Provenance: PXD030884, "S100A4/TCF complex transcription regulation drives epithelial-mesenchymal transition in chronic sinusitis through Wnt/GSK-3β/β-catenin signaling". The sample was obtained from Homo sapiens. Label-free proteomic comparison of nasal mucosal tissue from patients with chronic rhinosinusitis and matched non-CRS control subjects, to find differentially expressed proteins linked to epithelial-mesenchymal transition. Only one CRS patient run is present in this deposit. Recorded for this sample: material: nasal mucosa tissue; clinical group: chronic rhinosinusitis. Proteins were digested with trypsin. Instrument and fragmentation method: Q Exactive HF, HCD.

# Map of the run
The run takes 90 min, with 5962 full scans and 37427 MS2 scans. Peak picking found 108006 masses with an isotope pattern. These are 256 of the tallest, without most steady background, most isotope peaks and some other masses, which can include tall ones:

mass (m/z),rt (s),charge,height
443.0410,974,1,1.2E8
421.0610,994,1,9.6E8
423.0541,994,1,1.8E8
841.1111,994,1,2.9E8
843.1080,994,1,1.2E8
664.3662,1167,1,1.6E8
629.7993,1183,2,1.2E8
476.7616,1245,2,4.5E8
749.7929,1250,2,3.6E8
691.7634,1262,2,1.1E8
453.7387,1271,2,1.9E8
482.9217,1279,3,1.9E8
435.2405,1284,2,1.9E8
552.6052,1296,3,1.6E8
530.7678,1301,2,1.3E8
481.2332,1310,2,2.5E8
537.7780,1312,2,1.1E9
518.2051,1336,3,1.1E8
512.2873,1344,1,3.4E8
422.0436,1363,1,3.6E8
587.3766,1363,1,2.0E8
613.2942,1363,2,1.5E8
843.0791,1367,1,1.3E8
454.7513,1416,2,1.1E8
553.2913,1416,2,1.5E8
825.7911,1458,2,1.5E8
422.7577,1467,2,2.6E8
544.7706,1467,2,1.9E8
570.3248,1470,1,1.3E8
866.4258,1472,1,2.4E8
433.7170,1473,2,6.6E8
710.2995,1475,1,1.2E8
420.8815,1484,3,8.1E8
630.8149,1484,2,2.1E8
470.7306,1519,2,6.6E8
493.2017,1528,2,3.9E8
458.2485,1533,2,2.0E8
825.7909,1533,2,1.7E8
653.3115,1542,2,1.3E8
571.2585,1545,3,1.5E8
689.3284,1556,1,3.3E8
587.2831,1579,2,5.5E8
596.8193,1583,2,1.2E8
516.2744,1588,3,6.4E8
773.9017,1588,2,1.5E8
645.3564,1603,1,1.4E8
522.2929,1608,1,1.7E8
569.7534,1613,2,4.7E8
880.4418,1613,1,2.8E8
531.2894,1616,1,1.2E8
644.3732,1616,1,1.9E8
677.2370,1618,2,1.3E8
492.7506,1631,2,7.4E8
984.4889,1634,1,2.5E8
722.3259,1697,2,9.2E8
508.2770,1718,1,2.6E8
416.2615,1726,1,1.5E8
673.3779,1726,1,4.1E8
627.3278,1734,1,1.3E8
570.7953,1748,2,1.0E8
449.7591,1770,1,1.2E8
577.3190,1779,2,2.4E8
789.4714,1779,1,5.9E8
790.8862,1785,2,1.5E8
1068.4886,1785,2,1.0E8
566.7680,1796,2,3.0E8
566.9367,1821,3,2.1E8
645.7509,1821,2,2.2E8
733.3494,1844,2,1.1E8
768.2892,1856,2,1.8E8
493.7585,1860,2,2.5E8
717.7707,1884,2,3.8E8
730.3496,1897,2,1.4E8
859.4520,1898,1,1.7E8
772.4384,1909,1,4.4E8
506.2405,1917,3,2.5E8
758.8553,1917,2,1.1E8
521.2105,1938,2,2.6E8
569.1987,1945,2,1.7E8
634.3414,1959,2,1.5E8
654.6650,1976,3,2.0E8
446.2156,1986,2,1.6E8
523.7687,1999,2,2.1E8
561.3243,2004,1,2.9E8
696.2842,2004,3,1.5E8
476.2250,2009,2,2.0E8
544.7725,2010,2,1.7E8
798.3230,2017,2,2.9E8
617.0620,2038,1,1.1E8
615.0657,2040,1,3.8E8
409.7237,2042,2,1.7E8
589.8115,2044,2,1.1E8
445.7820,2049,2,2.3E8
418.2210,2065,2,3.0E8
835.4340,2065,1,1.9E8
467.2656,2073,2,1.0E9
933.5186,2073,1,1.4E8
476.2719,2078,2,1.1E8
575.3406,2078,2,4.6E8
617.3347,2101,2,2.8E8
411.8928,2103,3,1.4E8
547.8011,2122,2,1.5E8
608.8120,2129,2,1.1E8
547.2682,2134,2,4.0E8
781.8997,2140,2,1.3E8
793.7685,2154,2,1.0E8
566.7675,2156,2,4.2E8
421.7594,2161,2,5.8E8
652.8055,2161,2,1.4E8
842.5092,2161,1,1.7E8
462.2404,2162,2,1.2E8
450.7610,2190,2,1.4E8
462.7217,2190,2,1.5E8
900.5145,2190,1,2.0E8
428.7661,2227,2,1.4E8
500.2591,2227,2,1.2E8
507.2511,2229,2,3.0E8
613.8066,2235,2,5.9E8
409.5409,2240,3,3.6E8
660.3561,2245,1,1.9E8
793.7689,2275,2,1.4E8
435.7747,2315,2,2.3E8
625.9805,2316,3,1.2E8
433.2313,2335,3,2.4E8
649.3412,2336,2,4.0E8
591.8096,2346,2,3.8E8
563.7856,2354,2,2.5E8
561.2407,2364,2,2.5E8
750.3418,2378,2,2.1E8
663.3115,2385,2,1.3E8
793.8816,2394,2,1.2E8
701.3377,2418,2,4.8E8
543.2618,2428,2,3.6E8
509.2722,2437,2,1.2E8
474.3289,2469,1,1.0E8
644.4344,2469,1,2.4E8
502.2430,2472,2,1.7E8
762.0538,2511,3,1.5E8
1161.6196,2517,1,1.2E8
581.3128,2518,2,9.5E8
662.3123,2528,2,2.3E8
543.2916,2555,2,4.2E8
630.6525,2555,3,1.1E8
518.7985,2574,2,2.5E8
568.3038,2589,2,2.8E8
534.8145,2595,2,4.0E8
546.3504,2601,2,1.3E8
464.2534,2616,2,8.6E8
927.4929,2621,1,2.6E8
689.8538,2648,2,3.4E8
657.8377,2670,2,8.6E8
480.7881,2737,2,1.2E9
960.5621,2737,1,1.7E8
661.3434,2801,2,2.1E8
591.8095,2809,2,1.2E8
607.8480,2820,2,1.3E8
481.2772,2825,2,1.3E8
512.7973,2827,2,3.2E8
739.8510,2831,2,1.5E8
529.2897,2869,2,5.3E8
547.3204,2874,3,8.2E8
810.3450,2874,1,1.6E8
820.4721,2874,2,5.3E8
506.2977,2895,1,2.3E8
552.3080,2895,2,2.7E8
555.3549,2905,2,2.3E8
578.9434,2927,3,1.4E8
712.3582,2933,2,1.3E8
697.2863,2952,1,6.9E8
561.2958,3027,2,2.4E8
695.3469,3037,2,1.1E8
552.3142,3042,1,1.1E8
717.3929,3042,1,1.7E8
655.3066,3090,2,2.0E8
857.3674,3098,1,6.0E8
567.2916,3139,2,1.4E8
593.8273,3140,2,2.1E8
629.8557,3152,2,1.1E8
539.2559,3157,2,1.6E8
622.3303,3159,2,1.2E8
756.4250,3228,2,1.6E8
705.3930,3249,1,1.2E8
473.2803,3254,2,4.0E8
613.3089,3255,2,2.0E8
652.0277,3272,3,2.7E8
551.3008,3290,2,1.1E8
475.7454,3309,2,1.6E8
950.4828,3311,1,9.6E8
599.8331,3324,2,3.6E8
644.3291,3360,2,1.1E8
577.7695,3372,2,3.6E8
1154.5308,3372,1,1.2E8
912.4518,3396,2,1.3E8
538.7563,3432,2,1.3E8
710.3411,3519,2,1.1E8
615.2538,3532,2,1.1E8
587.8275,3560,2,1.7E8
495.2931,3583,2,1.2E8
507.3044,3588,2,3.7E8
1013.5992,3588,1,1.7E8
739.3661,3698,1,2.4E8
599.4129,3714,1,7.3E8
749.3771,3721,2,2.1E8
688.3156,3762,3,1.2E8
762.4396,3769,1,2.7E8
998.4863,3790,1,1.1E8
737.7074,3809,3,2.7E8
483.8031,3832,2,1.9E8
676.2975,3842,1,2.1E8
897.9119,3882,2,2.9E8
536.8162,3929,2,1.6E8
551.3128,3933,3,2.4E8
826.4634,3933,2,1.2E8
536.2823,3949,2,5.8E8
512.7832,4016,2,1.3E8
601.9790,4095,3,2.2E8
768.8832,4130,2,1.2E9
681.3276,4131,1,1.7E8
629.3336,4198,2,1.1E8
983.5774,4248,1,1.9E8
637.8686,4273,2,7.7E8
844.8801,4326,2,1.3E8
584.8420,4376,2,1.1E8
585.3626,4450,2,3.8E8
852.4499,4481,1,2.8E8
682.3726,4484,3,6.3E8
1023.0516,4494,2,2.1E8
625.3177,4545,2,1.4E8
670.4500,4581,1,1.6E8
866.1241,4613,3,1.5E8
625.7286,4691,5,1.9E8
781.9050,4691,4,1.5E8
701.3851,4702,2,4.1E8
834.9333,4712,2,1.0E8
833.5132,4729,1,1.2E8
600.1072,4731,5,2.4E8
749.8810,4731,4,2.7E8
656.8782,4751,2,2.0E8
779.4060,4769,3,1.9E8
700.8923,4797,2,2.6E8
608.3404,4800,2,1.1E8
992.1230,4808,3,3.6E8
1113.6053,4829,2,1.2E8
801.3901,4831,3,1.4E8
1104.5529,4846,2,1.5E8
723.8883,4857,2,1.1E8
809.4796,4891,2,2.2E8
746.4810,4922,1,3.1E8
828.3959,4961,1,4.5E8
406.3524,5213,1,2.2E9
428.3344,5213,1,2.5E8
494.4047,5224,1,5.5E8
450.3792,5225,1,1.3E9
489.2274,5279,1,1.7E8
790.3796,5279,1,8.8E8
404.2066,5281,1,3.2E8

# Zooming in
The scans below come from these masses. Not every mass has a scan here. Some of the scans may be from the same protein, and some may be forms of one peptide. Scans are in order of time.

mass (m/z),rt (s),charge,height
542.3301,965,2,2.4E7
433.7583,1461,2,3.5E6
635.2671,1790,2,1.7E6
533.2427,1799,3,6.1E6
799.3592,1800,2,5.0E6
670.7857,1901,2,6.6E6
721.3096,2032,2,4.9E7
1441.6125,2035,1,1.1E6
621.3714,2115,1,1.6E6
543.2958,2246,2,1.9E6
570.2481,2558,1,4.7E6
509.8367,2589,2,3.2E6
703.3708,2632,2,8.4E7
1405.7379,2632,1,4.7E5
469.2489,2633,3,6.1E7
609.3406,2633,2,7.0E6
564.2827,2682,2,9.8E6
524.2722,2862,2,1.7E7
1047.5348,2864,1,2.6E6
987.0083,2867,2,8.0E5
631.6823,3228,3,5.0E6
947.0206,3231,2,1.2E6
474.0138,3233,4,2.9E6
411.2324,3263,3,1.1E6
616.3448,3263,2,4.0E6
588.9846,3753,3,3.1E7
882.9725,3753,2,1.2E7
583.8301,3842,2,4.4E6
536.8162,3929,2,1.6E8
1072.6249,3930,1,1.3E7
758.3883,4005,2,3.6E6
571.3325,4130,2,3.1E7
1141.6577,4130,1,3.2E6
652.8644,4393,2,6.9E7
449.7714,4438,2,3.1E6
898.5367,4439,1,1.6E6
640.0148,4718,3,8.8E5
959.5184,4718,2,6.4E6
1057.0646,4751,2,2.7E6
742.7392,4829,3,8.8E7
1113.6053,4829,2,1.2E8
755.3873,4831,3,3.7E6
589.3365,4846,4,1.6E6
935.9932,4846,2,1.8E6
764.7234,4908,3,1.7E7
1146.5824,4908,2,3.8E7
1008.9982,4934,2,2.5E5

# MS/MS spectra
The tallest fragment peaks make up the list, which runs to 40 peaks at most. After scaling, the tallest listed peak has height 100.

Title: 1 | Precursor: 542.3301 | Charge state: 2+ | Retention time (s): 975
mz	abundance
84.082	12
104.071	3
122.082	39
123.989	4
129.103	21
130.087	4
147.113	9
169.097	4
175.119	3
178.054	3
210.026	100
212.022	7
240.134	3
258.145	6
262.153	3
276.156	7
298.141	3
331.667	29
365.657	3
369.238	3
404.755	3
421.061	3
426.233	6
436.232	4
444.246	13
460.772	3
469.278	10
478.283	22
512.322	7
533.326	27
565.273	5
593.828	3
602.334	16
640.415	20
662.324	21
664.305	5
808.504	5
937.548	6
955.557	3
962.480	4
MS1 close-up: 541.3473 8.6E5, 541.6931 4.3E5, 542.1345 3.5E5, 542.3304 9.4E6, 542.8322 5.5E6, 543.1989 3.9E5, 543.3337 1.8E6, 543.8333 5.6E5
Proposed sequence: REIIKPAEK
ID confidence: very high
From: Periostin (POSTN, Q15063)
Matched peaks: 147.113: y1 +K, 276.156: y2 +E, 444.246: y4 +PA, 512.322: b4, 640.415: b5 +K, 369.238: b6 2+ +P, 808.504: b7 +A, 404.755: b7 2+, 937.548: b8 +E, 469.278: b8 2+, 129.103: y1-H2O, 130.087: y1-NH3, 258.145: y2-H2O, 426.233: y4-H2O, 533.326: p-H2O 2+, 298.141: int(PAE), 84.082: immonium K-NH3

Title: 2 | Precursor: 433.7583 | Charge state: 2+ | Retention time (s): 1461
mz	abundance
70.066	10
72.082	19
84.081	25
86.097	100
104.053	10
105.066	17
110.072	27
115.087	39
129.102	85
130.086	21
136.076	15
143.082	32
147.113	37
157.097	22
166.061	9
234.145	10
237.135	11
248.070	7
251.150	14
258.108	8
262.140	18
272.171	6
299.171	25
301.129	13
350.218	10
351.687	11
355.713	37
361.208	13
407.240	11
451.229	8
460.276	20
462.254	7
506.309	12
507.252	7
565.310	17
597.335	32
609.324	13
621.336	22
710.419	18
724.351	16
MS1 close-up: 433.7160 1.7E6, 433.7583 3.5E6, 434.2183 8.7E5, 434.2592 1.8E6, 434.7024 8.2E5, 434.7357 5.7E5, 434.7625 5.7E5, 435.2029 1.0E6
Proposed sequence: GVIHVVDK
ID confidence: very high
From: Periostin (POSTN, Q15063)
Matched peaks: 147.113: y1 +K, 262.140: y2 +D, 361.208: y3 +V, 460.276: y4 +V, 597.335: y5 +H, 299.171: y5 2+, 710.419: y6 +I, 355.713: y6 2+, 157.097: b2 +GV, 407.240: b4 +IH, 506.309: b5 +V, 130.086: y1-NH3, 129.102: a2, 237.135: int(HV), 251.150: int(IH), 350.218: int(VIH), 451.229: int(HVVD), 72.082: immonium V, 84.081: immonium K-NH3, 86.097: immonium L/I, 110.072: immonium H

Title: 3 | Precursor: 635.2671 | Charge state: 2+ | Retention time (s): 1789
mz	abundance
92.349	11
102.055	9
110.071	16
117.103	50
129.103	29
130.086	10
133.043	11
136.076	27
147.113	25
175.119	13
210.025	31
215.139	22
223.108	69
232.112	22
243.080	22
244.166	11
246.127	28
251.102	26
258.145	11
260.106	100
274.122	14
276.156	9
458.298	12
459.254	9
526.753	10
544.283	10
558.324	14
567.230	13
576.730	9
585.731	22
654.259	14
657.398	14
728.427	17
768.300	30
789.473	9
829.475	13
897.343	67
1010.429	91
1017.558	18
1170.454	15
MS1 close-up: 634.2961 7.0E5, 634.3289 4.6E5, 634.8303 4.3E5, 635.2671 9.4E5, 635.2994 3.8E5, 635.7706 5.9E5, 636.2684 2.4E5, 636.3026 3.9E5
Proposed sequence: VC(+57.02)IENSC(+57.02)MEK
ID confidence: very high
From: Periostin (POSTN, Q15063)
Matched peaks: 147.113: y1 +K, 276.156: y2 +E, 567.230: y4 +C(+57.02)M, 654.259: y5 +S, 768.300: y6 +N, 897.343: y7 +E, 1010.429: y8 +I, 1170.454: y9 +C(+57.02), 585.731: y9 2+, 260.106: b2 +VC(+57.02), 129.103: y1-H2O, 130.086: y1-NH3, 258.145: y2-H2O, 576.730: y9-H2O 2+, 232.112: a2, 246.127: int(C(+57.02)I-CO), 274.122: int(C(+57.02)I), 102.055: immonium E, 133.043: immonium C(cam)

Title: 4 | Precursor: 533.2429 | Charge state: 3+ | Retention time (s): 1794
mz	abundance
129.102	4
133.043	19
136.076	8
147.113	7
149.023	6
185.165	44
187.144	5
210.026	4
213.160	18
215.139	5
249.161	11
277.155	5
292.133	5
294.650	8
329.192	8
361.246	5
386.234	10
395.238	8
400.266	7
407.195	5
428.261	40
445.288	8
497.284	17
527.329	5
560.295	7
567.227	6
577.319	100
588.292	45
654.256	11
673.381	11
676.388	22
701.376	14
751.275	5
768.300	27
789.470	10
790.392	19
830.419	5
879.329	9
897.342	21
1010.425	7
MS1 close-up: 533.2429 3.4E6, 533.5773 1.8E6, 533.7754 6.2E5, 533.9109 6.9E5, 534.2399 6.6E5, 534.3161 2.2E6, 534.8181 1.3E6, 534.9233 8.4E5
Relative to scan 3, the neutral mass is about 328.19 Da heavier. Shared peaks include that scan's y1, y4, y5, y6, y7 and y8. Shifted by that mass: scan 3's b2 to 588.292 (b5 here).
Proposed sequence: RTAVC(+57.02)IENSC(+57.02)MEK
ID confidence: very high
From: Periostin (POSTN, Q15063)
Matched peaks: 147.113: y1 +K, 407.195: y3 +ME, 567.227: y4 +C(+57.02), 654.256: y5 +S, 768.300: y6 +N, 897.342: y7 +E, 1010.425: y8 +I, 329.192: b3 +RTA, 428.261: b4 +V, 588.292: b5 +C(+57.02), 294.650: b5 2+, 701.376: b6 +I, 830.419: b7 +E, 129.102: y1-H2O, 751.275: y6-NH3, 879.329: y7-H2O, 400.266: a4, 560.295: a5, 673.381: a6, 133.043: immonium C(cam)

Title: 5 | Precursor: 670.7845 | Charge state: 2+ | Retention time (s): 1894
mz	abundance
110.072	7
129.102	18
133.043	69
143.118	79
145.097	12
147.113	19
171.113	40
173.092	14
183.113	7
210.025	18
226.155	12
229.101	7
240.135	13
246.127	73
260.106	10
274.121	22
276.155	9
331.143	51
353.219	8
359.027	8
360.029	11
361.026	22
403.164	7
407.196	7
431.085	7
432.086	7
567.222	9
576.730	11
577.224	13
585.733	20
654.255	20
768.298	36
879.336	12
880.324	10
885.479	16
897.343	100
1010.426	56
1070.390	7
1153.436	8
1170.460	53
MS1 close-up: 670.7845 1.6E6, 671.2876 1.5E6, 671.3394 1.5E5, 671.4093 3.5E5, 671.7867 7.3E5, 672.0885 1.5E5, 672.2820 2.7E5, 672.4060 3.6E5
Against scan 3, this peptide measures about 71.03 Da heavier. Shared peaks include that scan's y2, y4, y5, y6, y7, y8, y9 and y9 2+. Moved by the same mass: that scan's b2 to 331.143 (b3 here).
Proposed sequence: AVC(+57.02)IENSC(+57.02)MEK
ID confidence: very high
From: Periostin (POSTN, Q15063)
Matched peaks: 147.113: y1 +K, 276.155: y2 +E, 407.196: y3 +M, 567.222: y4 +C(+57.02), 654.255: y5 +S, 768.298: y6 +N, 897.343: y7 +E, 1010.426: y8 +I, 1170.460: y9 +C(+57.02), 585.733: y9 2+, 171.113: b2 +AV, 331.143: b3 +C(+57.02), 129.102: y1-H2O, 879.336: y7-H2O, 880.324: y7-NH3, 1153.436: y9-NH3, 576.730: y9-H2O 2+, 577.224: y9-NH3 2+, 143.118: a2, 246.127: int(C(+57.02)I-CO), 260.106: int(VC(+57.02)), 274.121: int(C(+57.02)I), 403.164: int(C(+57.02)IE), 133.043: immonium C(cam)

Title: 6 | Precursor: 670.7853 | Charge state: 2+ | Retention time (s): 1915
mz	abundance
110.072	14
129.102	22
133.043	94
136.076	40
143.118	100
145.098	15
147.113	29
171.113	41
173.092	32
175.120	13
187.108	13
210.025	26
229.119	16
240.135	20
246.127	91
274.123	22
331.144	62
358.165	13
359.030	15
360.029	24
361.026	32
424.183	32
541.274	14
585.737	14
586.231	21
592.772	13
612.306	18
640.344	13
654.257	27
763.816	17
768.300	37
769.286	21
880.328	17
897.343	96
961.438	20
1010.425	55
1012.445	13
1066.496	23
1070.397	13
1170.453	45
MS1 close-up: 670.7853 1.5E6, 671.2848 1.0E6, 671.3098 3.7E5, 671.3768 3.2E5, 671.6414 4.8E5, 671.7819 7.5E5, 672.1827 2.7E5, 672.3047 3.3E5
The same precursor as scan 5 and at about the same time. The peaks in common include scan 5's b3, y1, y5, y6, y7, y8, y9 and y9 2+.
Proposed sequence: AVC(+57.02)IENSC(+57.02)MEK
ID confidence: very high
From: Periostin (POSTN, Q15063)
Matched peaks: 147.113: y1 +K, 654.257: y5, 768.300: y6 +N, 897.343: y7 +E, 1010.425: y8 +I, 1170.453: y9 +C(+57.02), 585.737: y9 2+, 171.113: b2 +AV, 331.144: b3 +C(+57.02), 129.102: y1-H2O, 143.118: a2, 246.127: int(C(+57.02)I-CO), 274.123: int(C(+57.02)I), 133.043: immonium C(cam)

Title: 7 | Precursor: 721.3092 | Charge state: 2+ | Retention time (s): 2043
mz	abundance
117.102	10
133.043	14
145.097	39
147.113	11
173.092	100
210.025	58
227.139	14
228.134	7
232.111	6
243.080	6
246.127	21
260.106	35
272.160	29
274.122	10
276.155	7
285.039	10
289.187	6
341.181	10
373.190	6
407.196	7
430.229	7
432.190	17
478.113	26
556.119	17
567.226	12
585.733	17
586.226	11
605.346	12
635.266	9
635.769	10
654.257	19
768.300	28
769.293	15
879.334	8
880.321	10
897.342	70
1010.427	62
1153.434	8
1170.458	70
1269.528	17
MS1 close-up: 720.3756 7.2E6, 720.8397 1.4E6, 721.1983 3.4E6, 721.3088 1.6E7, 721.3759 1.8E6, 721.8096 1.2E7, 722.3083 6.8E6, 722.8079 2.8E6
Against scan 6, the neutral mass is about 101.05 Da heavier. Recurring here: scan 6's y1, y5, y6, y7, y8, y9 and y9 2+. Shifted by that mass: scan 6's b2 to 272.160 (b3 here), b3 to 432.190 (b4 here).
Proposed sequence: TAVC(+57.02)IENSC(+57.02)MEK
ID confidence: very high
From: Periostin (POSTN, Q15063)
Matched peaks: 147.113: y1 +K, 276.155: y2 +E, 407.196: y3 +M, 567.226: y4 +C(+57.02), 654.257: y5 +S, 768.300: y6 +N, 897.342: y7 +E, 1010.427: y8 +I, 1170.458: y9 +C(+57.02), 585.733: y9 2+, 1269.528: y10 +V, 635.266: y10 2+, 173.092: b2 +TA, 272.160: b3 +V, 432.190: b4 +C(+57.02), 879.334: y7-H2O, 880.321: y7-NH3, 1153.434: y9-NH3, 145.097: a2, 232.111: int(VC(+57.02)-CO), 246.127: int(C(+57.02)I-CO), 260.106: int(VC(+57.02)), 274.122: int(C(+57.02)I), 373.190: int(VC(+57.02)I), 133.043: immonium C(cam), 635.769: y10 2+ 13C

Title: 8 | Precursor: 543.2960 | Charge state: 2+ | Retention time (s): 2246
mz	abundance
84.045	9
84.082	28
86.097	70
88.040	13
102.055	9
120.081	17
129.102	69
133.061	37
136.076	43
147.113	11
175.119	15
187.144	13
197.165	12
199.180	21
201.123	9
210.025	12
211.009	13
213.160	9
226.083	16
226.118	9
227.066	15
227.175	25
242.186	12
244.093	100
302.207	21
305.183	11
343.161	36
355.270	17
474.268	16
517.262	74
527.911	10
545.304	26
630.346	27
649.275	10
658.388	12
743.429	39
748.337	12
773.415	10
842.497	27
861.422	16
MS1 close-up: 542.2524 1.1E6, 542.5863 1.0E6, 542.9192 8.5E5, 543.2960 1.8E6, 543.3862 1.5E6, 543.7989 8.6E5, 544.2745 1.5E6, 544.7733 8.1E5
Proposed sequence: DQVLIPDSAK
ID confidence: very high
From: Periostin (POSTN, Q15063)
Matched peaks: 147.113: y1 +K, 305.183: y3 +SA, 517.262: y5 +PD, 630.346: y6 +I, 743.429: y7 +L, 842.497: y8 +V, 244.093: b2 +DQ, 343.161: b3 +V, 129.102: y1-H2O, 201.123: y2-NH3, 226.083: b2-H2O, 227.066: b2-NH3, 88.040: a1, 199.180: int(LI-CO), 213.160: int(VL), 227.175: int(LI), 84.045: immonium Q-NH3, 84.082: immonium K-NH3, 86.097: immonium L/I

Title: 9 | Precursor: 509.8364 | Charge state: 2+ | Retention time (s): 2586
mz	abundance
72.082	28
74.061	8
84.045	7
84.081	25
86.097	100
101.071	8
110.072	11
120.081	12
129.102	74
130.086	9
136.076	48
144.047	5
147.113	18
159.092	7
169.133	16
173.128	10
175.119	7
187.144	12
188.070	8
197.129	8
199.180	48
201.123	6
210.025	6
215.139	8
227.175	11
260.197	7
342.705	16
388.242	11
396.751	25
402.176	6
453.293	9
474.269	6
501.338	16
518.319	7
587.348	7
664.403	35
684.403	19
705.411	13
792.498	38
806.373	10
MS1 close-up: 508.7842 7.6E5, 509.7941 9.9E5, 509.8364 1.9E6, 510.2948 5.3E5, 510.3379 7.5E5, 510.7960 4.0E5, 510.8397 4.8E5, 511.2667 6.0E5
Proposed sequence: LIKYIQIK
ID confidence: very high
From: Periostin (POSTN, Q15063)
Matched peaks: 147.113: y1 +K, 260.197: y2 +I, 501.338: y4 +IQ, 664.403: y5 +Y, 792.498: y6 +K, 396.751: y6 2+, 453.293: y7 2+ +I, 227.175: b2 +LI, 129.102: y1-H2O, 130.086: y1-NH3, 388.242: y6-NH3 2+, 199.180: a2, 84.045: immonium Q-NH3, 84.081: immonium K-NH3, 86.097: immonium L/I, 101.071: immonium Q, 136.076: immonium Y

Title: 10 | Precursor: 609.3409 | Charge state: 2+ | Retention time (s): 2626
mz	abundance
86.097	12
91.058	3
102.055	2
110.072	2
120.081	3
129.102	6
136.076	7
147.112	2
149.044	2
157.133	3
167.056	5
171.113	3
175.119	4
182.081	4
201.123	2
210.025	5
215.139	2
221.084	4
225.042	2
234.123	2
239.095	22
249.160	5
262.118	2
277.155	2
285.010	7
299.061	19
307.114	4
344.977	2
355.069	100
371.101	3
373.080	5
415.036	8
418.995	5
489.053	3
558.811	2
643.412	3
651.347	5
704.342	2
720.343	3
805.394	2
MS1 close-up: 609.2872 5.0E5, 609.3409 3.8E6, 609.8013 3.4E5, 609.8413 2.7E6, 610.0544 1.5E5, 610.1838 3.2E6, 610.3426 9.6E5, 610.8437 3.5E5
Proposed sequence: TSEEKEILIR
ID confidence: low
From: Periostin (POSTN, Q15063), if the peptide is right
Matched peaks: 175.119: y1 +R, 643.412: y5, 558.811: y9 2+, 86.097: immonium L/I, 102.055: immonium E

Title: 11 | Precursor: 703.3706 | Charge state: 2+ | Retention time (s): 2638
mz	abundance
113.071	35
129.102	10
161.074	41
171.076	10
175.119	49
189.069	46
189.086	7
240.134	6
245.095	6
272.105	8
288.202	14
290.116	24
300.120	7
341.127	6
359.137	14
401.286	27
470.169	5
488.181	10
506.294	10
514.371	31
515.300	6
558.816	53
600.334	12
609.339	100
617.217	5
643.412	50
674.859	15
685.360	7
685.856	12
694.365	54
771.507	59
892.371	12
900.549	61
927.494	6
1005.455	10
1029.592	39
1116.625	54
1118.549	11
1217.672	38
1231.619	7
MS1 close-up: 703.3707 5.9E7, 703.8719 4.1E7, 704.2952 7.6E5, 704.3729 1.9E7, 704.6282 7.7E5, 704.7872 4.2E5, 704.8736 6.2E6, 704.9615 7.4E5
Proposed sequence: GMTSEEKEILIR
ID confidence: very high
From: Periostin (POSTN, Q15063)
Matched peaks: 175.119: y1 +R, 288.202: y2 +I, 401.286: y3 +L, 514.371: y4 +I, 643.412: y5 +E, 771.507: y6 +K, 900.549: y7 +E, 1029.592: y8 +E, 515.300: y8 2+, 1116.625: y9 +S, 558.816: y9 2+, 1217.672: y10 +T, 609.339: y10 2+, 674.859: y11 2+ +M, 189.069: b2 +GM, 290.116: b3 +T, 892.371: b8, 1005.455: b9 +I, 1231.619: b11 +LI, 506.294: y8-H2O 2+, 600.334: y10-H2O 2+, 272.105: b3-H2O, 359.137: b4-H2O, 488.181: b5-H2O, 617.217: b6-H2O, 161.074: a2, 694.365: p-H2O 2+, 171.076: int(TS-H2O), 189.086: int(TS)

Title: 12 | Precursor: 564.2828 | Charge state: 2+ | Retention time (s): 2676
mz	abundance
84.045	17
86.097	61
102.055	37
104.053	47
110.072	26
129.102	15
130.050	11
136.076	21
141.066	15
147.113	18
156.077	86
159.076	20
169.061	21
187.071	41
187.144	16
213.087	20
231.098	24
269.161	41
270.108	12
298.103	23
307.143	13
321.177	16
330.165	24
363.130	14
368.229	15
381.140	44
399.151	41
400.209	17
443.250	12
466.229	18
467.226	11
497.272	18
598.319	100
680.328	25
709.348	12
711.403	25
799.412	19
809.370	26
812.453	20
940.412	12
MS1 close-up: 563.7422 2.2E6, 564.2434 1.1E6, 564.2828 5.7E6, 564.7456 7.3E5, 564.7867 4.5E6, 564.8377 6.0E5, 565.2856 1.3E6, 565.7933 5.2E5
Proposed sequence: EGETITEVIH
ID confidence: very high
From: Periostin (POSTN, Q15063)
Matched peaks: 156.077: y1 +H, 269.161: y2 +I, 368.229: y3 +V, 497.272: y4 +E, 598.319: y5 +T, 711.403: y6 +I, 812.453: y7 +T, 187.071: b2 +EG, 169.061: b2-H2O, 298.103: b3-H2O, 399.151: b4-H2O, 102.055: a1, 159.076: a2, 213.087: int(ET-H2O), 231.098: int(ET), 330.165: int(TEV), 443.250: int(ITEV), 84.045: immonium E-H2O, 86.097: immonium L/I, 110.072: immonium H

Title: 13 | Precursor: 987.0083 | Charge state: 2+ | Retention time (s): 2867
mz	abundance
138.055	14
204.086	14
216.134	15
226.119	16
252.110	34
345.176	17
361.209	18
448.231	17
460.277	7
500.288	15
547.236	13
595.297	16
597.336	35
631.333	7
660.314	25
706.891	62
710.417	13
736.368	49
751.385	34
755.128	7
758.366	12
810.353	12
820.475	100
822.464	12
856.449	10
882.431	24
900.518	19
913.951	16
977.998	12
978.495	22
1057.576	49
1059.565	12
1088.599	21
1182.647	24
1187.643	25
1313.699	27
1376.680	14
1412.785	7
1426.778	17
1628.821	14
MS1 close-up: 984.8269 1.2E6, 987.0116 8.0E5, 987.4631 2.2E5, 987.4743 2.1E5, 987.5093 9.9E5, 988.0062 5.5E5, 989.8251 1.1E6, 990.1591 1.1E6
Compared with scan 2, the neutral mass is about 1106.50 Da heavier. Recurring here: scan 2's y3, y4, y5 and y6.
Proposed sequence: SKESDIMTTNGVIHVVDK
ID confidence: very high
From: Periostin (POSTN, Q15063)
Matched peaks: 361.209: y3 +VDK, 460.277: y4 +V, 597.336: y5 +H, 710.417: y6 +I, 1182.647: y11, 1313.699: y12 +M, 1426.778: y13 +I, 1628.821: y15 +SD, 216.134: b2 +SK, 345.176: b3 +E, 547.236: b5 +SD, 660.314: b6 +I, 1376.680: b13, 913.951: b17 2+, 977.998: p-H2O 2+, 978.495: p-NH3 2+

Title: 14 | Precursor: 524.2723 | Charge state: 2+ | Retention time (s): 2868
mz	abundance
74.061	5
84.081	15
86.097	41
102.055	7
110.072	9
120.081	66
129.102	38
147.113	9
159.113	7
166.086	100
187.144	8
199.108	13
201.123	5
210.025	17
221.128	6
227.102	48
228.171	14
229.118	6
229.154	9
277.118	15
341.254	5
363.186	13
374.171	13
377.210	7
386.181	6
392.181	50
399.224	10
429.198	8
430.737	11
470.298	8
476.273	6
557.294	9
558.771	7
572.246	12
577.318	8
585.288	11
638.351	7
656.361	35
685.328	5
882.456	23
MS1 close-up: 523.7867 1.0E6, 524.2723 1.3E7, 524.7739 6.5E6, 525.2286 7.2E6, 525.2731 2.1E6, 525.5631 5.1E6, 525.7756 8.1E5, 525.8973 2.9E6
Proposed sequence: VKIEGEPEF
ID confidence: very high
From: Periostin (POSTN, Q15063)
Matched peaks: 166.086: y1 +F, 392.181: y3 +PE, 228.171: b2 +VK, 341.254: b3 +I, 470.298: b4 +E, 656.361: b6 +GE, 377.210: b7 2+ +P, 882.456: b8 +E, 277.118: y2-H2O, 374.171: y3-H2O, 638.351: b6-H2O, 199.108: int(EP-CO), 227.102: int(EP), 429.198: int(IEGE), 84.081: immonium K-NH3, 86.097: immonium L/I, 102.055: immonium E, 120.081: immonium F

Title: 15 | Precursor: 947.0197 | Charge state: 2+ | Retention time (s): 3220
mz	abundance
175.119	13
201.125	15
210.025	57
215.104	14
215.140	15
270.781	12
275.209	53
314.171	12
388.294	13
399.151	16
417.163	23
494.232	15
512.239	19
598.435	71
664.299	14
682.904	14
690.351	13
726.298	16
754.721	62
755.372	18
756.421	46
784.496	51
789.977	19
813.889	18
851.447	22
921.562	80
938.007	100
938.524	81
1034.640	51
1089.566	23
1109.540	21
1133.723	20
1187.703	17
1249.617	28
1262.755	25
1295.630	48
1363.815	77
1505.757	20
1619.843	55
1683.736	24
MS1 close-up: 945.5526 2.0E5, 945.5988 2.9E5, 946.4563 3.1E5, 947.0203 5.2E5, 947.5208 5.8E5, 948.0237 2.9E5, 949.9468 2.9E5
Against scan 12, the neutral mass is about 765.47 Da heavier. Moved by the same mass: that scan's y1 to 921.562 (y8 here), y2 to 1034.640 (y9 here), y3 to 1133.723 (y10 here), y4 to 1262.755 (y11 here), y5 to 1363.815 (y12 here).
Proposed sequence: EGETITEVIHGEPIIKK
ID confidence: very high
From: Periostin (POSTN, Q15063)
Matched peaks: 275.209: y2 +KK, 388.294: y3 +I, 598.435: y5 +PI, 784.496: y7 +GE, 921.562: y8 +H, 1034.640: y9 +I, 1133.723: y10 +V, 1262.755: y11 +E, 1363.815: y12 +T, 417.163: b4, 1109.540: b10, 1295.630: b12 +GE, 1505.757: b14 +PI, 399.151: b4-H2O, 512.239: b5-H2O, 938.007: p-H2O 2+, 938.524: p-NH3 2+, 215.140: int(TI)

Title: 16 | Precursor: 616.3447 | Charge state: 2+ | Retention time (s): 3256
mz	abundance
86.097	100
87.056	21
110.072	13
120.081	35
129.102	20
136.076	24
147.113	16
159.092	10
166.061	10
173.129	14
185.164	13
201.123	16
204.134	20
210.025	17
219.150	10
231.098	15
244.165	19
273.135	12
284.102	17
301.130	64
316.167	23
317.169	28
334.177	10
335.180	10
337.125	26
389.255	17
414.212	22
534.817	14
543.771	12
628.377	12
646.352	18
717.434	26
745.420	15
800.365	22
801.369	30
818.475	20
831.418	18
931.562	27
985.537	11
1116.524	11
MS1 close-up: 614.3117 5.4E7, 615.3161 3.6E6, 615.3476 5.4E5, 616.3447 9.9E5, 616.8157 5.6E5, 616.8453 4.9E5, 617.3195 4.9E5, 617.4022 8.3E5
Proposed sequence: YHLTPGVFIGK
ID confidence: very high
From: Periostin (POSTN, Q15063)
Matched peaks: 147.113: y1 +K, 204.134: y2 +G, 717.434: y7, 818.475: y8 +T, 931.562: y9 +L, 534.817: y10 2+ +H, 301.130: b2 +YH, 414.212: b3 +L, 129.102: y1-H2O, 273.135: a2, 86.097: immonium L/I, 110.072: immonium H, 120.081: immonium F, 136.076: immonium Y

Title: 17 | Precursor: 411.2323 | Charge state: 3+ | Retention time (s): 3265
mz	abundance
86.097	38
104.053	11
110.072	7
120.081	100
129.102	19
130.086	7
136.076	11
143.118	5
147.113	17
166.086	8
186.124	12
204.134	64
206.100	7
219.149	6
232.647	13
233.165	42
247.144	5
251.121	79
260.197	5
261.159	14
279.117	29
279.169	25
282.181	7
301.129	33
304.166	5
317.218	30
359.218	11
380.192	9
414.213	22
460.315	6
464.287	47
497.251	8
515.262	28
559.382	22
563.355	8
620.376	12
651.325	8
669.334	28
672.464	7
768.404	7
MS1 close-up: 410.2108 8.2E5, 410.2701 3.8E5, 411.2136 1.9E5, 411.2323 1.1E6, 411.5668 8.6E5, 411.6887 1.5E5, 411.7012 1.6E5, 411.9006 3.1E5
Same neutral mass as scan 16, in a different charge state and at about the same time. Recurring here: that scan's b2, b3, y1 and y2.
Proposed sequence: YHLTPGVFIGK
ID confidence: very high
From: Periostin (POSTN, Q15063)
Matched peaks: 147.113: y1 +K, 204.134: y2 +G, 317.218: y3 +I, 464.287: y4 +F, 232.647: y4 2+, 563.355: y5 +V, 282.181: y5 2+, 620.376: y6 +G, 359.218: y7 2+ +P, 301.129: b2 +YH, 414.213: b3 +L, 515.262: b4 +T, 669.334: b6 +PG, 768.404: b7 +V, 129.102: y1-H2O, 130.086: y1-NH3, 186.124: y2-H2O, 497.251: b4-H2O, 651.325: b6-H2O, 219.149: int(VF-CO), 233.165: int(FI-CO), 247.144: int(VF), 261.159: int(FI), 304.166: int(GVF), 86.097: immonium L/I, 110.072: immonium H, 120.081: immonium F, 136.076: immonium Y

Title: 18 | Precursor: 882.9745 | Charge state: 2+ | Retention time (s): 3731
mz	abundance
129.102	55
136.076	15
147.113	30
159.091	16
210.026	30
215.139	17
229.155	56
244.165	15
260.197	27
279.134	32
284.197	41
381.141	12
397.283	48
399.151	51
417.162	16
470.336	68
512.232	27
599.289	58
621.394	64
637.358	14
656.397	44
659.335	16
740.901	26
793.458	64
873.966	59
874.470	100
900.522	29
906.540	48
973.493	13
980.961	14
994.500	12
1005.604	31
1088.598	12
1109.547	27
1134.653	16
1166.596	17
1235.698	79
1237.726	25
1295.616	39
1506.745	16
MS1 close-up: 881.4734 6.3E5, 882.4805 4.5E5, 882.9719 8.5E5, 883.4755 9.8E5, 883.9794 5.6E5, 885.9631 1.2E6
Relative to scan 15, the neutral mass is about 128.09 Da lighter. Recurring here: that scan's b4, b10 and b12. Shifted by that mass: scan 15's y3 to 260.197 (y2 here), y5 to 470.336 (y4 here), y7 to 656.397 (y6 here), y8 to 793.458 (y7 here), y9 to 906.540 (y8 here).
Proposed sequence: EGETITEVIHGEPIIK
ID confidence: very high
From: Periostin (POSTN, Q15063)
Matched peaks: 147.113: y1 +K, 260.197: y2 +I, 470.336: y4 +PI, 656.397: y6 +GE, 793.458: y7 +H, 906.540: y8 +I, 1005.604: y9 +V, 1134.653: y10 +E, 1235.698: y11 +T, 417.162: b4, 1109.547: b10, 1295.616: b12 +GE, 129.102: y1-H2O, 399.151: b4-H2O, 512.232: b5-H2O, 873.966: p-H2O 2+, 215.139: int(TI), 874.470: p-H2O 2+ 13C

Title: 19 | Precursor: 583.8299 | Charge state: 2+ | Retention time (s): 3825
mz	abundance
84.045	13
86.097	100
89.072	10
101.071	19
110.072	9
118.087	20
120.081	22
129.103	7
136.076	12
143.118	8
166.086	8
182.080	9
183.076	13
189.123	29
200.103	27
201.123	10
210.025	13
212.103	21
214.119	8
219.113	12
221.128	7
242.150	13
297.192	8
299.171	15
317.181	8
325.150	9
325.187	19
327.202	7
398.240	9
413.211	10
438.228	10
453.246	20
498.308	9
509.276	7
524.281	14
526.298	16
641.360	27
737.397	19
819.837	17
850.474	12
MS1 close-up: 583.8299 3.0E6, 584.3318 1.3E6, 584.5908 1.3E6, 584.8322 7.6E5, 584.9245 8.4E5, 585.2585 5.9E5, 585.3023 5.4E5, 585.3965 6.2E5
Proposed sequence: unidentified

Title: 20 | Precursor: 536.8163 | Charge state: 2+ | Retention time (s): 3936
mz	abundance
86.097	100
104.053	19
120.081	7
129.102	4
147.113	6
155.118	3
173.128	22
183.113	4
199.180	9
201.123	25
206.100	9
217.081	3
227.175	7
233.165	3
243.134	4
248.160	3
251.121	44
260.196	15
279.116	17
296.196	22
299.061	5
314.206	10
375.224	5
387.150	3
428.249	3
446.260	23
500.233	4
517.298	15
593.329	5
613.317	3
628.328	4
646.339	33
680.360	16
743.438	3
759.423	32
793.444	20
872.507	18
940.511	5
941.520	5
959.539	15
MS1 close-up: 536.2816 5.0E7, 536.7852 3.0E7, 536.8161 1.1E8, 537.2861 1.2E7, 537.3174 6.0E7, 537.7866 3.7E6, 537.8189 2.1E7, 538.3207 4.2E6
Proposed sequence: LSLLEAADLK
ID confidence: very high
From: Periostin (POSTN, Q15063)
Matched peaks: 147.113: y1 +K, 260.196: y2 +L, 375.224: y3 +D, 446.260: y4 +A, 517.298: y5 +A, 646.339: y6 +E, 759.423: y7 +L, 872.507: y8 +L, 959.539: y9 +S, 201.123: b2 +LS, 314.206: b3 +L, 129.102: y1-H2O, 428.249: y4-H2O, 628.328: y6-H2O, 941.520: y9-H2O, 183.113: b2-H2O, 296.196: b3-H2O, 173.128: a2, 199.180: int(LL-CO), 227.175: int(LL), 243.134: int(LE), 387.150: int(EAAD), 86.097: immonium L/I

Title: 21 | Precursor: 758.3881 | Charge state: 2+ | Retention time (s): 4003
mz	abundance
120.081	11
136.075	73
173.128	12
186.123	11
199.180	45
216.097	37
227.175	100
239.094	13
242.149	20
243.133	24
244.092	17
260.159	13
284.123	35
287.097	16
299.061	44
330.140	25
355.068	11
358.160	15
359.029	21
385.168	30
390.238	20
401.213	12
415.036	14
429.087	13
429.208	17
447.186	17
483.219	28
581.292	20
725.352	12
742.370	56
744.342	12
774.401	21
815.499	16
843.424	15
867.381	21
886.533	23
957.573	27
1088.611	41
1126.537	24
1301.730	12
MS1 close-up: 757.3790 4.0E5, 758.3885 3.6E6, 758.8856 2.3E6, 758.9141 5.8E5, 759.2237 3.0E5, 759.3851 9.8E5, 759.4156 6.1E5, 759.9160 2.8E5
Proposed sequence: LLYPADTPVGNDQL
ID confidence: high
From: Periostin (POSTN, Q15063)
Matched peaks: 260.159: y2 +QL, 742.370: y7, 843.424: y8 +T, 1126.537: y11 +PAD, 227.175: b2 +LL, 390.238: b3 +Y, 774.401: b7, 242.149: y2-H2O, 243.133: y2-NH3, 358.160: y3-NH3, 725.352: y7-NH3, 199.180: a2, 216.097: int(DQ-CO), 244.092: int(DQ), 284.123: int(PAD), 287.097: int(GND), 385.168: int(PADT), 447.186: int(YPAD), 483.219: int(PVGND), 581.292: int(PADTPV), 136.075: immonium Y

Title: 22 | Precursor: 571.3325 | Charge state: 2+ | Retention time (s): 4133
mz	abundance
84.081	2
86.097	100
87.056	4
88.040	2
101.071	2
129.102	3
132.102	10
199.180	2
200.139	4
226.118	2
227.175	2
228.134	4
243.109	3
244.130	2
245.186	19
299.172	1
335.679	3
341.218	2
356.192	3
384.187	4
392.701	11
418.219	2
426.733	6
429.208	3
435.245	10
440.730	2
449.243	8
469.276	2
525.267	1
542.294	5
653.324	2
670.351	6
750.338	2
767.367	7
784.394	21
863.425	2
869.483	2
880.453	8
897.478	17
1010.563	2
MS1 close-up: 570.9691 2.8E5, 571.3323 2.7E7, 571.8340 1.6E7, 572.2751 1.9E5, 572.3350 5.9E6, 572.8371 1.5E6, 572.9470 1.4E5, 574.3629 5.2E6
Proposed sequence: DKNALQNIIL
ID confidence: very high
From: Periostin (POSTN, Q15063)
Matched peaks: 132.102: y1 +L, 245.186: y2 +I, 244.130: b2 +DK, 429.208: b4 +NA, 542.294: b5 +L, 670.351: b6 +Q, 335.679: b6 2+, 784.394: b7 +N, 392.701: b7 2+, 897.478: b8 +I, 449.243: b8 2+, 1010.563: b9 +I, 227.175: y2-H2O, 226.118: b2-H2O, 525.267: b5-NH3, 653.324: b6-NH3, 767.367: b7-NH3, 384.187: b7-NH3 2+, 880.453: b8-NH3, 440.730: b8-NH3 2+, 88.040: a1, 869.483: a8, 200.139: int(NI-CO), 228.134: int(NI), 243.109: int(QN), 299.172: int(NAL), 341.218: int(NII), 356.192: int(LQN), 469.276: int(LQNI), 84.081: immonium K-NH3, 86.097: immonium L/I, 87.056: immonium N, 101.071: immonium Q

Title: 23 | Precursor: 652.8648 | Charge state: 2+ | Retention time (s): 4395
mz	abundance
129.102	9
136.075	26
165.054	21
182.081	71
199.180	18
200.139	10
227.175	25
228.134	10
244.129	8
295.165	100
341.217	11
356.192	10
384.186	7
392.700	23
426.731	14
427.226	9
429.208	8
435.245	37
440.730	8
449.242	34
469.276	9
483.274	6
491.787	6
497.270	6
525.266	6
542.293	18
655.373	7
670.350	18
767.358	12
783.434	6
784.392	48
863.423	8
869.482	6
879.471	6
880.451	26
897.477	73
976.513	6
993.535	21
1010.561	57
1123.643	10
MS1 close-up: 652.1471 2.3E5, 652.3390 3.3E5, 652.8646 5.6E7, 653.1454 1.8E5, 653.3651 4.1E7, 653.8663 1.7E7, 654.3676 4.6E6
Against scan 22, the neutral mass is about 163.06 Da heavier. Recurring here: that scan's b4, b5, b6, b7, b7 2+, b8, b8 2+ and b9. Shifted by that mass: that scan's y1 to 295.165 (y2 here).
Proposed sequence: DKNALQNIILY
ID confidence: very high
From: Periostin (POSTN, Q15063)
Matched peaks: 182.081: y1 +Y, 295.165: y2 +L, 244.129: b2 +DK, 429.208: b4 +NA, 542.293: b5 +L, 670.350: b6 +Q, 784.392: b7 +N, 392.700: b7 2+, 897.477: b8 +I, 449.242: b8 2+, 1010.561: b9 +I, 1123.643: b10 +L, 525.266: b5-NH3, 384.186: b7-NH3 2+, 879.471: b8-H2O, 880.451: b8-NH3, 440.730: b8-NH3 2+, 993.535: b9-NH3, 497.270: b9-NH3 2+, 869.482: a8, 199.180: int(II-CO), 200.139: int(NI-CO), 227.175: int(II), 228.134: int(NI), 341.217: int(NII), 356.192: int(LQN), 427.226: int(NALQ), 469.276: int(LQNI), 136.075: immonium Y

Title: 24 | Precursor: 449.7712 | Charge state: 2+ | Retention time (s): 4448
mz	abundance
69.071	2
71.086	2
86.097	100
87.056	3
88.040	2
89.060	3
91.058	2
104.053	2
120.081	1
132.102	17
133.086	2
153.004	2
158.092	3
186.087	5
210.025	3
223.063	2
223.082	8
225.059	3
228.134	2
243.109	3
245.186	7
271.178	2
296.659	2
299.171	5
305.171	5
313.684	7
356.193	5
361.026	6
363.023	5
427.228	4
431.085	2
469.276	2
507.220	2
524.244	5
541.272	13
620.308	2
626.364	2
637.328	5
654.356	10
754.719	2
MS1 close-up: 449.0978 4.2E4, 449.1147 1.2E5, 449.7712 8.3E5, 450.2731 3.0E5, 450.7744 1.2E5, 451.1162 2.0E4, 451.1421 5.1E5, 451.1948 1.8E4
Relative to scan 22, this peptide measures about 243.12 Da lighter. The peaks in common include that scan's y1 and y2. Moved by the same mass: scan 22's b4 to 186.087 (b2 here), b5 to 299.171 (b3 here), b6 to 427.228 (b4 here), b7 to 541.272 (b5 here), b8 to 654.356 (b6 here).
Proposed sequence: NALQNIIL
ID confidence: very high
From: Periostin (POSTN, Q15063)
Matched peaks: 132.102: y1 +L, 245.186: y2 +I, 186.087: b2 +NA, 299.171: b3 +L, 427.228: b4 +Q, 541.272: b5 +N, 654.356: b6 +I, 524.244: b5-NH3, 637.328: b6-NH3, 87.056: a1, 158.092: a2, 271.178: a3, 626.364: a6, 228.134: int(NI), 243.109: int(QN), 356.193: int(LQN), 469.276: int(LQNI), 86.097: immonium L/I

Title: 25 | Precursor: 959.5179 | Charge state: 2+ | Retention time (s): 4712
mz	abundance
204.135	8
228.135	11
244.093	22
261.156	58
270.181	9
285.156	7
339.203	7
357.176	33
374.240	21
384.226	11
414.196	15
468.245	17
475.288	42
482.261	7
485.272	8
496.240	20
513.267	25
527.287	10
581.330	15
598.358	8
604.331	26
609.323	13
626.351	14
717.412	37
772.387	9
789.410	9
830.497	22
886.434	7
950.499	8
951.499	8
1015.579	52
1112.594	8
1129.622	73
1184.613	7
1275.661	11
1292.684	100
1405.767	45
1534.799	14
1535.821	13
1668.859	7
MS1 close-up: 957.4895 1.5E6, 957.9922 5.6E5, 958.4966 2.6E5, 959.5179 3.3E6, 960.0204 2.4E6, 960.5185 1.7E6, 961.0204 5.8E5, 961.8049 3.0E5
Proposed sequence: VGLNELYNGQILETIGGK
ID confidence: very high
From: Periostin (POSTN, Q15063)
Matched peaks: 204.135: y2 +GK, 261.156: y3 +G, 374.240: y4 +I, 475.288: y5 +T, 604.331: y6 +E, 717.412: y7 +L, 830.497: y8 +I, 1015.579: y10 +GQ, 1129.622: y11 +N, 1292.684: y12 +Y, 1405.767: y13 +L, 1534.799: y14 +E, 270.181: b3 +VGL, 384.226: b4 +N, 513.267: b5 +E, 626.351: b6 +L, 789.410: b7 +Y, 1112.594: y11-NH3, 1275.661: y12-NH3, 496.240: b5-NH3, 609.323: b6-NH3, 772.387: b7-NH3, 886.434: b8-NH3, 485.272: a5, 598.358: a6, 228.135: int(LN), 244.093: int(NE), 285.156: int(GLN), 357.176: int(LNE), 414.196: int(GLNE)

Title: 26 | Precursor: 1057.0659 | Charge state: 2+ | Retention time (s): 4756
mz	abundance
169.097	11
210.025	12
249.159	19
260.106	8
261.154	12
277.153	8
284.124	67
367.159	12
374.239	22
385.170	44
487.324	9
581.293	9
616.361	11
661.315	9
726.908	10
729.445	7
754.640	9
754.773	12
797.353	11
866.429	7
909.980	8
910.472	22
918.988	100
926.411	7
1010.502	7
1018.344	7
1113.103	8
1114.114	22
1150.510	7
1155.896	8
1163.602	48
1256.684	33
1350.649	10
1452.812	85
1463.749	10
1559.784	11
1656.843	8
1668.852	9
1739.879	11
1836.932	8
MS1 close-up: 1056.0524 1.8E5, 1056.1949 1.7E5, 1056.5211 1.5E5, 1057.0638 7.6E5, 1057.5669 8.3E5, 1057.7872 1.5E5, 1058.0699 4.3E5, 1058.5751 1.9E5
Proposed sequence: LYPADTPVGNDQLLEILNK
ID confidence: very high
From: Periostin (POSTN, Q15063)
Matched peaks: 261.154: y2 +NK, 374.239: y3 +L, 487.324: y4 +I, 616.361: y5 +E, 729.445: y6 +L, 1256.684: y11, 1452.812: y13 +PV, 726.908: y13 2+, 1668.852: y15 +DT, 918.988: y17 2+ +PA, 277.153: b2 +LY, 661.315: b6, 1739.879: b16, 909.980: y17-H2O 2+, 910.472: y17-NH3 2+, 1010.502: b10-H2O, 249.159: a2, 169.097: int(PA), 284.124: int(PAD), 385.170: int(PADT), 581.293: int(PADTPV)

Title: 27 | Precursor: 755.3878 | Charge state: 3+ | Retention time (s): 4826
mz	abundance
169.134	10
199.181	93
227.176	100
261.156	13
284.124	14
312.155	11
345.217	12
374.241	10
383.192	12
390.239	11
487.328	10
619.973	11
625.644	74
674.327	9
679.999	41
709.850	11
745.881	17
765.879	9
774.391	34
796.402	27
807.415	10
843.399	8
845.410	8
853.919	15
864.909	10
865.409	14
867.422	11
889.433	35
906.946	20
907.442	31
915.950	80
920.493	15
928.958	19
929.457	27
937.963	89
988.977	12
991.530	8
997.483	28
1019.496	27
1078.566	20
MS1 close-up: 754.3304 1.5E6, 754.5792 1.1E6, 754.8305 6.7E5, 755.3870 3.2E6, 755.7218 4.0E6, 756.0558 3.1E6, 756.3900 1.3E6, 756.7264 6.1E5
Proposed sequence: LLYPADTPVGNDQLLEILNK and a calcium ion in place of two protons (+37.947 Da), position not fixed by the fragments
ID confidence: low
From: Periostin (POSTN, Q15063), if the peptide is right
Matched peaks: 261.156: y2 +NK, 374.241: y3 +L, 487.328: y4 +I, 745.881: y13 2+, 796.402: y14 2+ +T, 853.919: y15 2+ +D, 889.433: y16 2+ +A, 937.963: y17 2+ +P, 625.644: y17 3+, 1019.496: y18 2+ +Y, 679.999: y18 3+, 227.176: b2 +LL, 390.239: b3 +Y, 845.410: y15-NH3 2+, 928.958: y17-H2O 2+, 929.457: y17-NH3 2+, 199.181: a2, 284.124: int(PAD)

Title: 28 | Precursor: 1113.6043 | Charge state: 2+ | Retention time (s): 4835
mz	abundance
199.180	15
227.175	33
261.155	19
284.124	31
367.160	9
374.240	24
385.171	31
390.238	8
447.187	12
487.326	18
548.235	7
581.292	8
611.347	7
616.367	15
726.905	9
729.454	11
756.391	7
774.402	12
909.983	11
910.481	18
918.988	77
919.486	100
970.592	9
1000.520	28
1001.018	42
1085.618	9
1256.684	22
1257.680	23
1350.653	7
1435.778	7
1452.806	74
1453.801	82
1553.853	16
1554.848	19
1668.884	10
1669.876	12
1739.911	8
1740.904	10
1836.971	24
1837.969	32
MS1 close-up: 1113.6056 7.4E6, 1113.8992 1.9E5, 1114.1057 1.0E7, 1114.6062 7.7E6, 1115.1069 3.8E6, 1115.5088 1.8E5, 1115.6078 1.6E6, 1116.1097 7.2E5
Compared with scan 26, the neutral mass is about 113.08 Da heavier. The peaks in common include that scan's y4, y5, y6, y11, y13, y13 2+, y15 and y17 2+. Shifted by that mass: scan 26's b2 to 390.238 (b3 here), b6 to 774.402 (b7 here).
Proposed sequence: LLYPADTPVGNDQLLEILNK
ID confidence: very high
From: Periostin (POSTN, Q15063)
Matched peaks: 261.155: y2 +NK, 374.240: y3 +L, 487.326: y4 +I, 616.367: y5 +E, 729.454: y6 +L, 970.592: y8 +QL, 1085.618: y9 +D, 1256.684: y11 +GN, 1452.806: y13 +PV, 726.905: y13 2+, 1553.853: y14 +T, 1668.884: y15 +D, 1836.971: y17 +PA, 918.988: y17 2+, 1000.520: y18 2+ +Y, 227.175: b2 +LL, 390.238: b3 +Y, 774.402: b7, 1435.778: y13-NH3, 909.983: y17-H2O 2+, 910.481: y17-NH3 2+, 756.391: b7-H2O, 199.180: a2, 284.124: int(PAD), 385.171: int(PADT), 447.187: int(YPAD), 581.292: int(PADTPV), 919.486: y17 2+ 13C, 1001.018: y18 2+ 13C, 1257.680: y11 13C, 1453.801: y13 13C, 1554.848: y14 13C, 1669.876: y15 13C, 1837.969: y17 13C

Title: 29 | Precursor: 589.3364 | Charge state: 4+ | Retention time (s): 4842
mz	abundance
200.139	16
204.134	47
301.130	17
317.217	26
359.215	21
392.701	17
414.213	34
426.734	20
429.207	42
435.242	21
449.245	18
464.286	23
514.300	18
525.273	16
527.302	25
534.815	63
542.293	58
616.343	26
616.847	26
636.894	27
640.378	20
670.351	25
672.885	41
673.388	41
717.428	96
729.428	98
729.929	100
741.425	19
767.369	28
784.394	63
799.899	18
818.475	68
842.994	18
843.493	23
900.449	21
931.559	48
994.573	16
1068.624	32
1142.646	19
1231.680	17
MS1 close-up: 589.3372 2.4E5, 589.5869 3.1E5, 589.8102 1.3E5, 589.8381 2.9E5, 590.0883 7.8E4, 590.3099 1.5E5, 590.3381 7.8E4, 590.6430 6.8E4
Against scan 23, this peptide measures about 1049.60 Da heavier. Recurring here: that scan's b4, b5, b6, b7, b7 2+ and b8 2+. Shifted by that mass: scan 23's y1 to 1231.680 (y11 here).
Proposed sequence: DKNALQNIILYHLTPGVFIGK
ID confidence: very high
From: Periostin (POSTN, Q15063)
Matched peaks: 204.134: y2 +GK, 317.217: y3 +I, 464.286: y4 +F, 717.428: y7 +PGV, 359.215: y7 2+, 818.475: y8 +T, 931.559: y9 +L, 1068.624: y10 +H, 534.815: y10 2+, 1231.680: y11 +Y, 616.343: y11 2+, 672.885: y12 2+ +L, 729.428: y13 2+ +I, 842.994: y15 2+ +NI, 429.207: b4, 542.293: b5 +L, 670.351: b6 +Q, 784.394: b7 +N, 392.701: b7 2+, 449.245: b8 2+ +I, 767.369: b7-NH3, 514.300: a5, 301.130: int(YH), 414.213: int(LYH), 616.847: y11 2+ 13C, 673.388: y12 2+ 13C, 729.929: y13 2+ 13C, 843.493: y15 2+ 13C

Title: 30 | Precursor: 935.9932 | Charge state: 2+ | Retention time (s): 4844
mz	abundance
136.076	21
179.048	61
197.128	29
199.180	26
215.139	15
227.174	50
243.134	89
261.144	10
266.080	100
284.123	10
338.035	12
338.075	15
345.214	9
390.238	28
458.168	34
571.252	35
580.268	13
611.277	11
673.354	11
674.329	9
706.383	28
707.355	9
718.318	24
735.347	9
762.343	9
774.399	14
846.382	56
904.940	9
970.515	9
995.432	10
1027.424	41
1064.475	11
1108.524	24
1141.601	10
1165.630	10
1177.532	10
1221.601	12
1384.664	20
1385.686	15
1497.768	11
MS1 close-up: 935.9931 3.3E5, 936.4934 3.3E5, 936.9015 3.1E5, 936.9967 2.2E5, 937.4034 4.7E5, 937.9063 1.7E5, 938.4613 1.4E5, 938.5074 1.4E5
Against scan 21, the neutral mass is about 355.21 Da heavier. The peaks in common include scan 21's b2, b3 and b7.
Proposed sequence: LLYPADTPVGNDQLLEI
ID confidence: very high
From: Periostin (POSTN, Q15063)
Matched peaks: 261.144: y2 +EI, 227.174: b2 +LL, 390.238: b3 +Y, 673.354: b6 +PAD, 774.399: b7 +T, 970.515: b9 +PV, 1384.664: b13, 1497.768: b14 +L, 243.134: y2-H2O, 199.180: a2, 284.123: int(PAD), 611.277: int(PVGNDQ), 136.076: immonium Y

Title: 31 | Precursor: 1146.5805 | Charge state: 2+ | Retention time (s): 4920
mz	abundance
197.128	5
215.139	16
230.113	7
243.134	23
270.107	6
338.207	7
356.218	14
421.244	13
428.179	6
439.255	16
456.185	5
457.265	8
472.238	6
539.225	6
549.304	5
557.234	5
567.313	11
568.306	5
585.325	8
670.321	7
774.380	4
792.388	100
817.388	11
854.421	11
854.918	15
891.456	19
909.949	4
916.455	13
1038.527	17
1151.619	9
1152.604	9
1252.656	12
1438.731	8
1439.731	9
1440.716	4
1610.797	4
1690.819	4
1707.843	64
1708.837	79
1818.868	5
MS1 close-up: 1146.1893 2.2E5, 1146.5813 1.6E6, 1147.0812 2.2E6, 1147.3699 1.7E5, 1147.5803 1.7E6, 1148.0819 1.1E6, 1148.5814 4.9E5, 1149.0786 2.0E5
Proposed sequence: ELLTQPGDWTLFVPTNDAFK
ID confidence: very high
From: Periostin (POSTN, Q15063)
Matched peaks: 792.388: y7, 891.456: y8 +V, 1038.527: y9 +F, 1151.619: y10 +L, 1252.656: y11 +T, 1438.731: y12 +W, 1610.797: y14 +GD, 1707.843: y15 +P, 243.134: b2 +EL, 356.218: b3 +L, 457.265: b4 +T, 585.325: b5 +Q, 854.421: b8 +PGD, 774.380: y7-H2O, 1690.819: y15-NH3, 1818.868: y16-NH3, 338.207: b3-H2O, 439.255: b4-H2O, 567.313: b5-H2O, 215.139: a2, 197.128: int(VP), 230.113: int(TQ), 270.107: int(PGD), 428.179: int(PTND), 456.185: int(PGDW), 557.234: int(PGDWT), 670.321: int(PGDWTL), 1439.731: y12 13C, 1708.837: y15 13C

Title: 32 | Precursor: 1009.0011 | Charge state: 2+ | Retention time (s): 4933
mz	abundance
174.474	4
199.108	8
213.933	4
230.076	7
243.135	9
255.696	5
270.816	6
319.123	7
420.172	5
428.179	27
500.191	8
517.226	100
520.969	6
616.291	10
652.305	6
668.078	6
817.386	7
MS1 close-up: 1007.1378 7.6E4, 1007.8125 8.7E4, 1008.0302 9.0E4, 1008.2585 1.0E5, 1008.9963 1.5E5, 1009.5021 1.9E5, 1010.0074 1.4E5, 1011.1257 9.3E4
Compared with scan 31, the neutral mass is about 275.16 Da lighter. Recurring here: scan 31's b2. Moved by the same mass: scan 31's y7 to 517.226 (y5 here), y8 to 616.291 (y6 here).
Proposed sequence: ELLTQPGDWTLFVPTNDA
ID confidence: high
From: Periostin (POSTN, Q15063)
Matched peaks: 319.123: y3 +NDA, 420.172: y4 +T, 517.226: y5 +P, 616.291: y6 +V, 243.135: b2 +EL, 500.191: y5-NH3, 199.108: int(PT), 230.076: int(ND), 428.179: int(PTND)

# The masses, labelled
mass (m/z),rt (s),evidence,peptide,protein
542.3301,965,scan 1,REIIKPAEK,POSTN
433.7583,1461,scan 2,GVIHVVDK,POSTN
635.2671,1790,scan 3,VC(+57.02)IENSC(+57.02)MEK,POSTN
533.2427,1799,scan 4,RTAVC(+57.02)IENSC(+57.02)MEK,POSTN
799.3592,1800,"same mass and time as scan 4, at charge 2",RTAVC(+57.02)IENSC(+57.02)MEK,POSTN
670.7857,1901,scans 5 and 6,AVC(+57.02)IENSC(+57.02)MEK,POSTN
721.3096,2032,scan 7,TAVC(+57.02)IENSC(+57.02)MEK,POSTN
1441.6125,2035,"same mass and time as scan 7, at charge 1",TAVC(+57.02)IENSC(+57.02)MEK,POSTN
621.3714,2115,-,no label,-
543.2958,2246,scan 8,DQVLIPDSAK,POSTN
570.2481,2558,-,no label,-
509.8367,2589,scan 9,LIKYIQIK,POSTN
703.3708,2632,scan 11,GMTSEEKEILIR,POSTN
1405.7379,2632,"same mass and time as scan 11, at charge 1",GMTSEEKEILIR,POSTN
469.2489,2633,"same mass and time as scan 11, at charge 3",GMTSEEKEILIR,POSTN
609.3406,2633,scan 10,TSEEKEILIR (only a guess),"POSTN, if the peptide is right"
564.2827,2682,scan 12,EGETITEVIH,POSTN
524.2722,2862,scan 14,VKIEGEPEF,POSTN
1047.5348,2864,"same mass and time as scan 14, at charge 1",VKIEGEPEF,POSTN
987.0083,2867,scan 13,SKESDIMTTNGVIHVVDK,POSTN
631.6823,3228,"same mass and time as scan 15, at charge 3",EGETITEVIHGEPIIKK,POSTN
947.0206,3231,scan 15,EGETITEVIHGEPIIKK,POSTN
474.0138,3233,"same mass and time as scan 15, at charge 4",EGETITEVIHGEPIIKK,POSTN
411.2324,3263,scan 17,YHLTPGVFIGK,POSTN
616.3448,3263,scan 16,YHLTPGVFIGK,POSTN
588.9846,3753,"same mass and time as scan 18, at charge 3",EGETITEVIHGEPIIK,POSTN
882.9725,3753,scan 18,EGETITEVIHGEPIIK,POSTN
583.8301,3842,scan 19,no label,-
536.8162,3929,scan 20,LSLLEAADLK,POSTN
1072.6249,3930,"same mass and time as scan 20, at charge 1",LSLLEAADLK,POSTN
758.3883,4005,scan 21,LLYPADTPVGNDQL,POSTN
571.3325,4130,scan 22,DKNALQNIIL,POSTN
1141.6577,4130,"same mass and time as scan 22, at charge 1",DKNALQNIIL,POSTN
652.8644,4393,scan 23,DKNALQNIILY,POSTN
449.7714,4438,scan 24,NALQNIIL,POSTN
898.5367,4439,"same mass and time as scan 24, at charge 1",NALQNIIL,POSTN
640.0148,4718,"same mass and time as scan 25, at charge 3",VGLNELYNGQILETIGGK,POSTN
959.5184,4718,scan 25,VGLNELYNGQILETIGGK,POSTN
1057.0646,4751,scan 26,LYPADTPVGNDQLLEILNK,POSTN
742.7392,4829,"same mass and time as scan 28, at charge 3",LLYPADTPVGNDQLLEILNK,POSTN
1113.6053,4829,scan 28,LLYPADTPVGNDQLLEILNK,POSTN
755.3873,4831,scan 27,LLYPADTPVGNDQLLEILNK with a calcium ion in place of two protons (+37.947 Da) (unlocalised) (only a guess),"POSTN, if the peptide is right"
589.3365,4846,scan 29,DKNALQNIILYHLTPGVFIGK,POSTN
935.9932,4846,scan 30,LLYPADTPVGNDQLLEI,POSTN
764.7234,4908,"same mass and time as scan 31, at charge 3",ELLTQPGDWTLFVPTNDAFK,POSTN
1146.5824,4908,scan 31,ELLTQPGDWTLFVPTNDAFK,POSTN
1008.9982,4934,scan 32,ELLTQPGDWTLFVPTNDA,POSTN

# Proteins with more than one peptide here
- Scans 1, 2, 3, 4, 5, 6, 7, 8, 9, 11, 12, 13, 14, 15, 16, 17, 18, 20, 21, 22, 23, 24, 25, 26, 28, 29, 30, 31 and 32: 27 peptides of Periostin (POSTN, Q15063). These scans cover residues 362-371, 438-455, 463-475, 489-497, 513-575, 609-654, 703-711 and 716-732 of its 836 residues. Scans 10 and 27 may belong here too.